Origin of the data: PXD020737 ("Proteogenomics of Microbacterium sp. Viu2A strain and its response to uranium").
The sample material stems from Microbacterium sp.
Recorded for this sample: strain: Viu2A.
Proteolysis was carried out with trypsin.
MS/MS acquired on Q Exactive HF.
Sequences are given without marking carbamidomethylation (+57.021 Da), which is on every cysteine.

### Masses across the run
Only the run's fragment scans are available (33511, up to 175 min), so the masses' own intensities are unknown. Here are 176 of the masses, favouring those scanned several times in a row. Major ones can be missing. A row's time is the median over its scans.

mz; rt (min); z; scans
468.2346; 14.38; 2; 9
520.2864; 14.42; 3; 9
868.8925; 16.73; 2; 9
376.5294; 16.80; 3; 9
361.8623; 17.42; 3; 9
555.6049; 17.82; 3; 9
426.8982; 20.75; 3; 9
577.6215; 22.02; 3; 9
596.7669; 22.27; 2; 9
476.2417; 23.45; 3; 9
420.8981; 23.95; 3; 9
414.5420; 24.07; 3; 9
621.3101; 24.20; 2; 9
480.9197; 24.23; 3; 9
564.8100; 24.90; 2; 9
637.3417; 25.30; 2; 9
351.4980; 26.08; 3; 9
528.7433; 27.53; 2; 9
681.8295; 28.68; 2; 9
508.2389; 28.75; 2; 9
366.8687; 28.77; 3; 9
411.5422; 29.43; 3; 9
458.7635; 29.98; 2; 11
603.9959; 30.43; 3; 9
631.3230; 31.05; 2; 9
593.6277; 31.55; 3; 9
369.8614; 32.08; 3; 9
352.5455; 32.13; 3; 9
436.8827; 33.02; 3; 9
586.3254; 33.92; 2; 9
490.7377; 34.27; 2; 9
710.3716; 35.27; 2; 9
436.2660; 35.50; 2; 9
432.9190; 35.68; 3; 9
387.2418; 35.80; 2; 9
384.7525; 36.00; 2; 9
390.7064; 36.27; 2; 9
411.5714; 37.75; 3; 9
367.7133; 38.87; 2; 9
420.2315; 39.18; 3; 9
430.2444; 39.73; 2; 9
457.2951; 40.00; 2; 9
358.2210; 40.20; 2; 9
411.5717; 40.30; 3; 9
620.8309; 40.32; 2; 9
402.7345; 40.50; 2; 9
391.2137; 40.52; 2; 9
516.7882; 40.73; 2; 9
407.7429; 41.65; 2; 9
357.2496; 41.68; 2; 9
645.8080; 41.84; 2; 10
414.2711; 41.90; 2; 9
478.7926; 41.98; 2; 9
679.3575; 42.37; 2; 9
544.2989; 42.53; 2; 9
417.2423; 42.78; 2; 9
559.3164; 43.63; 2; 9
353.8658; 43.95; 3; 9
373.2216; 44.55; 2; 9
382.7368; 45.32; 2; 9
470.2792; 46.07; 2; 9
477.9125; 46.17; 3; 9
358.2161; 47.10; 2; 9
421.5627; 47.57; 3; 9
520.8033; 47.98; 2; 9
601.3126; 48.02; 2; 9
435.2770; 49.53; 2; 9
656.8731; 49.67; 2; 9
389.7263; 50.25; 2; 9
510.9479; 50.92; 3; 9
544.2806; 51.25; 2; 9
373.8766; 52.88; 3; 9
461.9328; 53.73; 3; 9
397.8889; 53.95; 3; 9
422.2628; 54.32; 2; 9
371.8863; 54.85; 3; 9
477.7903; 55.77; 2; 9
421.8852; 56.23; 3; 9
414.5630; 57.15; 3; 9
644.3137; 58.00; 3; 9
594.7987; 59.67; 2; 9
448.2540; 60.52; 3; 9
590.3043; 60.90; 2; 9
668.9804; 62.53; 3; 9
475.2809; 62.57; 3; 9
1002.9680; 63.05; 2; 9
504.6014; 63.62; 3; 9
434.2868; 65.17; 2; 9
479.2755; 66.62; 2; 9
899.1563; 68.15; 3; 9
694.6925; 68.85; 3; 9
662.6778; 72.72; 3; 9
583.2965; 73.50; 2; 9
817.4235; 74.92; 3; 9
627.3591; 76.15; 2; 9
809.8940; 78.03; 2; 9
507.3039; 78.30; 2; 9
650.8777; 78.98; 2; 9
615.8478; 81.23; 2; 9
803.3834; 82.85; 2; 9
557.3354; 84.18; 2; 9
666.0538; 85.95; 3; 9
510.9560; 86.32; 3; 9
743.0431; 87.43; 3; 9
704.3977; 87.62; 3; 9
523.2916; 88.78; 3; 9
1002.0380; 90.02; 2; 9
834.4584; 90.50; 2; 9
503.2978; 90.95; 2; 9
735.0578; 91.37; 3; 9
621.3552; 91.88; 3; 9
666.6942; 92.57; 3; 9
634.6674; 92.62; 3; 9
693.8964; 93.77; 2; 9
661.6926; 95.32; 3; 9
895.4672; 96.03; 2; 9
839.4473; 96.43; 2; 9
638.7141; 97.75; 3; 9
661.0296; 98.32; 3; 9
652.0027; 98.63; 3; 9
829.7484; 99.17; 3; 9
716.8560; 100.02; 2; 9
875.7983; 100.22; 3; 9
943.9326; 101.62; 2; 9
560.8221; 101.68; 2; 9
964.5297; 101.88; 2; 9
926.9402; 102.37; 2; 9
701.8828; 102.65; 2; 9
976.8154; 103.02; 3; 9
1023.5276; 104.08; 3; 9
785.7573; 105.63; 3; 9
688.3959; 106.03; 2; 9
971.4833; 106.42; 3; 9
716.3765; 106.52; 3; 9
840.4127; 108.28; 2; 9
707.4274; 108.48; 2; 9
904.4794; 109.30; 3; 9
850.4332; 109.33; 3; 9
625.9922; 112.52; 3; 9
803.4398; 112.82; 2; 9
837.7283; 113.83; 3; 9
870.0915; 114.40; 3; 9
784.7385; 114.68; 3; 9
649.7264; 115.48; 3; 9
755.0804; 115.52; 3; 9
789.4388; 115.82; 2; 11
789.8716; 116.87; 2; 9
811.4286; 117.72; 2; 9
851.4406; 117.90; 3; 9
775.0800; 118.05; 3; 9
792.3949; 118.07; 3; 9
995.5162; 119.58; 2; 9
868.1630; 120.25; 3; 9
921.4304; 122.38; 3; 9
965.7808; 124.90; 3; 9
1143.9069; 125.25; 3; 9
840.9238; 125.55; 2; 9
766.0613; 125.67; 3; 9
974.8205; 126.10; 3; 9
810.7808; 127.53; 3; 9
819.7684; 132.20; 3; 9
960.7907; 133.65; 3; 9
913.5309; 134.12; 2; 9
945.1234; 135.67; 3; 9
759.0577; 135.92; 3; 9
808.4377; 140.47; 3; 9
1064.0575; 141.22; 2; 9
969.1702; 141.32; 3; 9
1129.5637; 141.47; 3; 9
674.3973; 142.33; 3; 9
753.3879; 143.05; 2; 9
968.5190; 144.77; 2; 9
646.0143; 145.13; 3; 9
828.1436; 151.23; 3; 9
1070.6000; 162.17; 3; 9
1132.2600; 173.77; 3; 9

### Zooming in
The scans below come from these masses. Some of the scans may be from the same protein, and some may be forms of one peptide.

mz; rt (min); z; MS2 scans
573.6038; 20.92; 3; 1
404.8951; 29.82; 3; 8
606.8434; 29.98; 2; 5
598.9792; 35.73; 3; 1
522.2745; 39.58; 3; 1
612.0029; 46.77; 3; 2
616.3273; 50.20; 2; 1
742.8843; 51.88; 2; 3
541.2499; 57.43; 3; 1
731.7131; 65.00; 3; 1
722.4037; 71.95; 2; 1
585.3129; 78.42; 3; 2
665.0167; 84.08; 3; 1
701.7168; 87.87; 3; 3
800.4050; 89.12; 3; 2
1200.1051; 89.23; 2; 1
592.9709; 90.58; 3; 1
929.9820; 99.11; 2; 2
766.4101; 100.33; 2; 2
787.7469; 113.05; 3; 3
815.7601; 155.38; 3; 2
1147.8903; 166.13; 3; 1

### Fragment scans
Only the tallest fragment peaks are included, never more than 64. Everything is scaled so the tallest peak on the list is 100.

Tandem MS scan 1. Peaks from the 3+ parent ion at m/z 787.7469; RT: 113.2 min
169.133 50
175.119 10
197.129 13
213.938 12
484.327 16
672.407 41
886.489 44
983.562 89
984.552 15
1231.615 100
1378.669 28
Call: GDLVRPTFVMDFPVDTSPLVR (high)
Fragment ions:
169.133	int(PV-CO)
175.119	y1
197.129	int(PV)
484.327	y4
672.407	y6
886.489	b8
983.562	y9
1231.615	b11
1378.669	b12

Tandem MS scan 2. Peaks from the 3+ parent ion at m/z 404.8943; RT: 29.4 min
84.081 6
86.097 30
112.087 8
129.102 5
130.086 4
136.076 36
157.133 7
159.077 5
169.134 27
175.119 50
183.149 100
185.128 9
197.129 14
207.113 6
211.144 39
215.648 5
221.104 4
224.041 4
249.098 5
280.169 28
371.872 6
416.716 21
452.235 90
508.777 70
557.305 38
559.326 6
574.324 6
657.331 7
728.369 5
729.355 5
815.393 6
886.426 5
Call: VPLASADEVRR (very high)
Fragment ions:
86.097	immonium L/I
112.087	immonium R-NH3
157.133	int(LA-CO)
159.077	int(AS)
169.134	a2
175.119	y1
183.149	int(PL-CO)
185.128	int(LA)
197.129	b2
211.144	int(PL)
215.648	y3++
280.169	y4++
371.872	y10+++
416.716	y7++
452.235	y8++
508.777	y9++
557.305	y10++
559.326	y4
657.331	y5-NH3
728.369	y6-NH3
815.393	y7-NH3

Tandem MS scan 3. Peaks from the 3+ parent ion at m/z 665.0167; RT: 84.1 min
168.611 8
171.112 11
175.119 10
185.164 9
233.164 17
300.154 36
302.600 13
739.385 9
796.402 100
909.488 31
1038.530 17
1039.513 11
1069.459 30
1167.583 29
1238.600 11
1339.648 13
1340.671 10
Call: AAIGEIVTAEELGGGELHAR (high)
Fragment ions:
171.112	int(IG)
175.119	y1
300.154	int(IGE)
739.385	y7
796.402	y8
909.488	y9
1038.530	y10
1167.583	y11
1238.600	y12
1339.648	y13

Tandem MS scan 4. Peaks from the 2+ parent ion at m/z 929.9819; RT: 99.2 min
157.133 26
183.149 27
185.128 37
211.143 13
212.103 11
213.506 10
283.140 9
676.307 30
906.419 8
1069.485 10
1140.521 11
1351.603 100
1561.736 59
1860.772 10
Call: AILPLPNAYSELSEEGR (high)
Fragment ions:
157.133	a2
183.149	int(LP-CO)
185.128	b2
211.143	int(LP)
212.103	int(PN)
283.140	int(PNA)
676.307	y12++
906.419	y8
1069.485	y9
1140.521	y10
1351.603	y12
1561.736	y14

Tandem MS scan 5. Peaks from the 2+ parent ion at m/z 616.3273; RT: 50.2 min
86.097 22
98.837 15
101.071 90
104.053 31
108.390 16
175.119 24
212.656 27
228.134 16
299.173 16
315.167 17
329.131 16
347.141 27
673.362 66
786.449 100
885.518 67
Call: MSQVIQQELR (high)
Fragment ions:
86.097	immonium L/I
101.071	immonium Q
104.053	immonium M
175.119	y1
228.134	int(QV)
315.167	int(SQV)
329.131	b3-H2O
347.141	b3
673.362	y5
786.449	y6
885.518	y7

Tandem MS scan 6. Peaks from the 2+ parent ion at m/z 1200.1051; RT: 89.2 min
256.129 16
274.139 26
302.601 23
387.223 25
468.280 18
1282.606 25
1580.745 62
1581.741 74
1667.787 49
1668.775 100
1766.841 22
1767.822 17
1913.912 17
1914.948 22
Call: TTALVFVSPSNPTGSVYTAEETK (high)
Fragment ions:
256.129	b3-H2O
274.139	b3
387.223	b4
468.280	b5-H2O
1282.606	y12
1580.745	y15
1581.741	y15 13C
1667.787	y16
1766.841	y17
1913.912	y18

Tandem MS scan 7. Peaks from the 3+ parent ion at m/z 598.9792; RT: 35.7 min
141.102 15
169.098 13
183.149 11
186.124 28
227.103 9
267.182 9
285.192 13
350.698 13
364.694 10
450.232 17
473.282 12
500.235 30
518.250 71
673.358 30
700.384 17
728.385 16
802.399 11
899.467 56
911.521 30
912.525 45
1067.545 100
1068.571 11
Call: HGVSHPLPAPEAEAQVR (high)
Fragment ions:
141.102	int(PA-CO)
169.098	int(PA)
227.103	int(PE)
364.694	b7++
450.232	y8++
473.282	y4
500.235	b5-H2O
518.250	b5
673.358	y6
700.384	a7
728.385	b7
802.399	y7
899.467	y8
1067.545	y10

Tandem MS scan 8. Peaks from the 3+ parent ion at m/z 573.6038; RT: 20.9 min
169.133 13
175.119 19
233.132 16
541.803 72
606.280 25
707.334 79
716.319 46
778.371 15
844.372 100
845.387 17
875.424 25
Call: DSERLDQPATESQSR (high)
Fragment ions:
175.119	y1
606.280	y5
707.334	y6
716.319	b6
778.371	y7
875.424	y8

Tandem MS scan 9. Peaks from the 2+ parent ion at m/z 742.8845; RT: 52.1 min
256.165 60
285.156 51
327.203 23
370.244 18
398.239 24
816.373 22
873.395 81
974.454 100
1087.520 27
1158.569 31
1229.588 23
Call: AAIAALTGPQDEAEK (high)
Fragment ions:
256.165	b3
327.203	b4
370.244	a5
398.239	b5
816.373	y7
873.395	y8
974.454	y9
1087.520	y10
1158.569	y11
1229.588	y12

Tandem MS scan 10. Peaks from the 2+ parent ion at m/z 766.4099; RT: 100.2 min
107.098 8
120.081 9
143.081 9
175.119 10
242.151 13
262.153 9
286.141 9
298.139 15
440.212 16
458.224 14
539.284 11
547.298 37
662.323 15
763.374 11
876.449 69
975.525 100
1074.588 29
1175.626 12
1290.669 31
Call: AAVDTVVLTDWVSR (very high)
Fragment ions:
143.081	b2
175.119	y1
242.151	b3
262.153	y2
286.141	int(AVD)
440.212	b5-H2O
458.224	b5
539.284	b6-H2O
547.298	y4
662.323	y5
763.374	y6
876.449	y7
975.525	y8
1074.588	y9
1290.669	y11

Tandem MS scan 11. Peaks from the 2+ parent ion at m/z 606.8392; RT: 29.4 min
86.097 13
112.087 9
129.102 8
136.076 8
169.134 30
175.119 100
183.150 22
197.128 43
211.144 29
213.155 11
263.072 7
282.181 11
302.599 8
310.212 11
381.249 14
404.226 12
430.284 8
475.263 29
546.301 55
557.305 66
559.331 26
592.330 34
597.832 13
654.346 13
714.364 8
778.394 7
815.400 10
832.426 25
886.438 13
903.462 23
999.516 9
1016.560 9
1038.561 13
Same neutral mass as scan 2, at another charge and at about the same time. Recurring here: that scan's b2, y1, y4 and y10++.
Call: VPLASADEVRR (very high)
Fragment ions:
86.097	immonium L/I
112.087	immonium R-NH3
169.134	a2
175.119	y1
183.150	int(PL-CO)
197.128	b2
211.144	int(PL)
282.181	int(PLA)
310.212	b3
381.249	b4
430.284	y3
557.305	y10++
559.331	y4
597.832	prec-H2O++
654.346	b7
815.400	y7-NH3
832.426	y7
886.438	y8-NH3
903.462	y8
999.516	y9-NH3
1016.560	y9
1038.561	b10

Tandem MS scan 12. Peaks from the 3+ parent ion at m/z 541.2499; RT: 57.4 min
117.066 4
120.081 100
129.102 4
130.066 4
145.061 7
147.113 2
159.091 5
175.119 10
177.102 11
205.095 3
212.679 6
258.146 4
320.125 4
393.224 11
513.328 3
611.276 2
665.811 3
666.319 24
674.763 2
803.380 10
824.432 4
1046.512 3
Call: SGFGDLNQHGTDAFR (high)
Fragment ions:
117.066	a2
120.081	immonium F
145.061	b2
175.119	y1
177.102	int(GF-CO)
205.095	int(GF)
320.125	int(FGD)
393.224	y3
665.811	y12++
666.319	y6
803.380	y7

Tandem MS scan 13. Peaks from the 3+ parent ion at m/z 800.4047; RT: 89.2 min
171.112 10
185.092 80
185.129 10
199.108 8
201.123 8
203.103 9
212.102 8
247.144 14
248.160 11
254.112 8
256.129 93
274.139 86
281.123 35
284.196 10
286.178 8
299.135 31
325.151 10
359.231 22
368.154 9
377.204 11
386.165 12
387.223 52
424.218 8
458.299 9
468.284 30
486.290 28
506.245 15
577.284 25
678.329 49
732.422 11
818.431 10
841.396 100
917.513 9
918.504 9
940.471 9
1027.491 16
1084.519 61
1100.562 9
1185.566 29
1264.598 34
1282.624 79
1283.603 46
The same neutral mass as scan 6, in a different charge state and at about the same time. Recurring here: that scan's b3, b4 and y12.
Call: TTALVFVSPSNPTGSVYTAEETK (very high)
Fragment ions:
171.112	int(PT-CO)
185.092	b2-H2O
185.129	int(AL)
199.108	int(PT)
203.103	b2
212.102	int(NP)
247.144	int(VF)
248.160	y2
256.129	b3-H2O
274.139	b3
281.123	int(PSN-H2O)
284.196	int(ALV)
286.178	int(TAL)
299.135	int(PSN)
359.231	a4
377.204	y3
386.165	int(SPSN)
387.223	b4
458.299	a5
468.284	b5-H2O
486.290	b5
506.245	y4
577.284	y5
678.329	y6
732.422	b7
841.396	y7
940.471	y8
1027.491	y9
1084.519	y10
1100.562	b11-NH3
1185.566	y11
1264.598	y12-H2O
1282.624	y12

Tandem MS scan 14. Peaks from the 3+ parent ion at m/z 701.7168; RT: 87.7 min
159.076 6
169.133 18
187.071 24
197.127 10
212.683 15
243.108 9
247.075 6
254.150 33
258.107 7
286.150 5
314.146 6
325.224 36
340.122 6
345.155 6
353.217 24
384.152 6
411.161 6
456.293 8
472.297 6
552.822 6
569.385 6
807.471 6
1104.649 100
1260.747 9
Call: ADAGGGAFPVGVPVTHTIPALR (high)
Fragment ions:
159.076	a2
169.133	int(PV-CO)
187.071	b2
197.127	int(PV)
243.108	int(AGGG)
254.150	int(PVG)
258.107	b3
353.217	int(PVGV)
411.161	b6-H2O
456.293	y4
552.822	y10++
569.385	y5
807.471	y7
1104.649	y10
1260.747	y12

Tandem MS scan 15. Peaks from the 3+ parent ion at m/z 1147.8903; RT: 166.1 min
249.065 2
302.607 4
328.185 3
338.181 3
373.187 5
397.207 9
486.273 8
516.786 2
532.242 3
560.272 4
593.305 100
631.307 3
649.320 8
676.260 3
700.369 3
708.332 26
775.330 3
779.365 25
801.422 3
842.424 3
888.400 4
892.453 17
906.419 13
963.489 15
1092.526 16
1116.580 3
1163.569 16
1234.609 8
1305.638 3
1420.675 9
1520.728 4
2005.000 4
Call: DVISYAAGEPDFATPQFIVDAAAEALADPASYR (high)
Fragment ions:
328.185	b3
338.181	y2
373.187	int(PQF)
397.207	b4-H2O
486.273	int(PQFI)
532.242	int(PDFAT)
560.272	b5-H2O
593.305	y5
631.307	b6-H2O
649.320	b6
700.369	int(PQFIVD)
708.332	y6
779.365	y7
888.400	b9-H2O
892.453	y8
906.419	b9
963.489	y9
1092.526	y10
1163.569	y11
1234.609	y12
1305.638	y13
1420.675	y14
2005.000	y19

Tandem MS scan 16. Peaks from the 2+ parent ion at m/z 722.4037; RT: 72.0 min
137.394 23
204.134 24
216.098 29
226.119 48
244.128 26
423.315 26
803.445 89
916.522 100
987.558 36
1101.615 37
Call: GSVVNALSLSGNVAR (high)
Fragment ions:
226.119	b3-H2O
244.128	b3
803.445	y8
916.522	y9
987.558	y10
1101.615	y11

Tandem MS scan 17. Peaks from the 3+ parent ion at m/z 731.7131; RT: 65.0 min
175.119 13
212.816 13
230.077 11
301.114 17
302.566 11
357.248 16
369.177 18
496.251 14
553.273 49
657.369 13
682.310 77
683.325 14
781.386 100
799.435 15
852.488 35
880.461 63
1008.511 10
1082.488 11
Call: not identified

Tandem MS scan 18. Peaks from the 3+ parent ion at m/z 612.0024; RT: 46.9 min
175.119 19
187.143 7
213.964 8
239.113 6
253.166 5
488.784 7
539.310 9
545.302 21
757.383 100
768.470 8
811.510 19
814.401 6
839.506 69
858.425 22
Call: IRVQLSAAHTPDQIER (high)
Fragment ions:
175.119	y1
239.113	int(HT)
253.166	b2-NH3
488.784	b9++
539.310	b10++
545.302	y4
757.383	y6
768.470	b7
811.510	a8
839.506	b8
858.425	y7

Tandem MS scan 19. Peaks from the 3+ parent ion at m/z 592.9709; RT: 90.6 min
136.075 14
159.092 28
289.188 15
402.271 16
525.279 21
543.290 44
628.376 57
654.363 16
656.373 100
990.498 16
Call: RGELSIMADDWTIAAK (high)
Fragment ions:
159.092	immonium W
289.188	y3
402.271	y4
525.279	b5-H2O
543.290	b5
628.376	a6
656.373	b6
990.498	y9

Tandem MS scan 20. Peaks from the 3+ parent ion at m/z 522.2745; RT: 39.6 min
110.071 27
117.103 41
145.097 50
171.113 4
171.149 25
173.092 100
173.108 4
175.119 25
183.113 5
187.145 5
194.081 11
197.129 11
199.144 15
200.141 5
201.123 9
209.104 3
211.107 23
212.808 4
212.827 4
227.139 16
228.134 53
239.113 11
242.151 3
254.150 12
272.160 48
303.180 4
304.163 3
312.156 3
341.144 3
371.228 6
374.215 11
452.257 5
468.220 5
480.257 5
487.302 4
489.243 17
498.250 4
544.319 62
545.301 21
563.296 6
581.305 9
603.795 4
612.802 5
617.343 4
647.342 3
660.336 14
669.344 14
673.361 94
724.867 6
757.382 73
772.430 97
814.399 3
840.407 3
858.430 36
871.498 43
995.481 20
Against scan 18, the neutral mass is about 269.18 Da lighter. The peaks in common include that scan's y1, y4, y6 and y7.
Call: VQLSAAHTPDQIER (very high)
Fragment ions:
110.071	immonium H
175.119	y1
200.141	a2
211.107	b2-NH3
228.134	b2
304.163	y2
341.144	int(PDQ)
489.243	y8-H2O++
498.250	y8++
545.301	y4
603.795	y11-H2O++
612.802	y11++
660.336	y5
669.344	y12++
724.867	y13-NH3++
757.382	y6
858.430	y7
995.481	y8
Probably mixed in: TAVVEGLAQR, charge 2, m/z 522.30; its peaks: b2 173.092, b3 272.160, y2 303.180, b4 371.228, y3 374.215, y4 487.302, y5 544.319, y6 673.361, y7 772.430, y8 871.498

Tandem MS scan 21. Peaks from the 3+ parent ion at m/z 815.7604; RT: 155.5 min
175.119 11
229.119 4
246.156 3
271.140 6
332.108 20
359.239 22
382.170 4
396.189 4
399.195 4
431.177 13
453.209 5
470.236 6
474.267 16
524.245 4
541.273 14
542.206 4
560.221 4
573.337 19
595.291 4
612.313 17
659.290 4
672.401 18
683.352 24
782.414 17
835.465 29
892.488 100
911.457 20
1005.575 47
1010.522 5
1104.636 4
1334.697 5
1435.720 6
Call: AAQQAAAAVEVTDDVLGYVVDLAR (very high)
Fragment ions:
175.119	y1
229.119	int(VE)
246.156	y2
271.140	b3
332.108	int(TDD)
359.239	y3
382.170	b4-NH3
399.195	b4
431.177	int(VTDD)
453.209	b5-NH3
470.236	b5
474.267	y4
524.245	b6-NH3
541.273	b6
573.337	y5
612.313	b7
672.401	y6
683.352	b8
782.414	b9
835.465	y7
892.488	y8
911.457	b10
1005.575	y9
1010.522	b11
1104.636	y10
1334.697	y12

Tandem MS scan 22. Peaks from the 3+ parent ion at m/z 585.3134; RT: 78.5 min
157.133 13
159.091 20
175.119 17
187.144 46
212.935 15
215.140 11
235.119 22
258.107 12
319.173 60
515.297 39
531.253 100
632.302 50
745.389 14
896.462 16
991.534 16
Call: TIPHFVGGSLLTPDSGR (high)
Fragment ions:
175.119	y1
187.144	a2
215.140	b2
235.119	int(PH)
319.173	y3
531.253	y5
632.302	y6
745.389	y7
896.462	b9
991.534	b10-H2O

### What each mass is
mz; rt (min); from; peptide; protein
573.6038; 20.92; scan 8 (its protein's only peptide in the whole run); DSERLDQPATESQSR; rsmD (rests on one peptide)
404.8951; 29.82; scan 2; VPLASADEVRR; CoA-acylating methylmalonate-semialdehyde dehydrogenase (A0ACD4B5F0)
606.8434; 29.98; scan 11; VPLASADEVRR; CoA-acylating methylmalonate-semialdehyde dehydrogenase (A0ACD4B5F0)
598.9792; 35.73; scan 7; HGVSHPLPAPEAEAQVR; Aspartate aminotransferase family protein (A0AAD3X5C3)
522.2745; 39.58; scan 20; VQLSAAHTPDQIER; kbl
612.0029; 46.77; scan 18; IRVQLSAAHTPDQIER; kbl
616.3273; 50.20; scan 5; MSQVIQQELR; gpsA
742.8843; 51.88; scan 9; AAIAALTGPQDEAEK; Aminotransferase (A0AAD3ZZ84)
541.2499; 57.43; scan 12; SGFGDLNQHGTDAFR; CoA-acylating methylmalonate-semialdehyde dehydrogenase (A0ACD4B5F0)
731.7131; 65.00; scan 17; unlabelled; -
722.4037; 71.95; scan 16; GSVVNALSLSGNVAR; Membrane fusion protein biotin-lipoyl like domain-containing protein (A0AAJ5V940)
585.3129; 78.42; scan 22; TIPHFVGGSLLTPDSGR; CoA-acylating methylmalonate-semialdehyde dehydrogenase (A0ACD4B5F0)
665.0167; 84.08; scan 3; AAIGEIVTAEELGGGELHAR; Acetyl-CoA carboxylase subunit beta (A0A4Y4B5J5)
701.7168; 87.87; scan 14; ADAGGGAFPVGVPVTHTIPALR; lysS
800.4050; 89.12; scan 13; TTALVFVSPSNPTGSVYTAEETK; Aminotransferase (A0AAD3ZZ84)
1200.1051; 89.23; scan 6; TTALVFVSPSNPTGSVYTAEETK; Aminotransferase (A0AAD3ZZ84)
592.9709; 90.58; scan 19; RGELSIMADDWTIAAK; lysS
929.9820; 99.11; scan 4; AILPLPNAYSELSEEGR; lysS
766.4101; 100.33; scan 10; AAVDTVVLTDWVSR; Dihydroxyacetone kinase subunit L (A0A4Y4B3P7)
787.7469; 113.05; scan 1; GDLVRPTFVMDFPVDTSPLVR; lysS
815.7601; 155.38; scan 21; AAQQAAAAVEVTDDVLGYVVDLAR; MoxR family ATPase (A0AAD3X435)
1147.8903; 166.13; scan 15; DVISYAAGEPDFATPQFIVDAAAEALADPASYR; Aminotransferase (A0AAD3ZZ84)

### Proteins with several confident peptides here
- Scans 1, 4, 14 and 19: 4 peptides of Lysine--tRNA ligase (lysS, A0ACD4B866, Microbacterium maritypicum). These scans cover residues 40-61, 143-175 and 391-411 of its 510 residues.
- Scans 2, 11, 12 and 22: 3 peptides of CoA-acylating methylmalonate-semialdehyde dehydrogenase (NMQ05_15970, A0ACD4B5F0, Microbacterium maritypicum). These scans cover residues 4-20, 36-46 and 457-471 of its 500 residues.
- Scans 6, 9, 13 and 15: 3 peptides of Aminotransferase (F6W70_03125, A0AAD3ZZ84, Microbacterium maritypicum). These scans cover residues 35-67, 169-191 and 282-296 of its 399 residues.
- Scans 18 and 20: 2 peptides of 2-amino-3-ketobutyrate coenzyme A ligase (kbl, A0AAD3X5W5, Microbacterium maritypicum). These scans cover residues 364-379 of its 392 residues.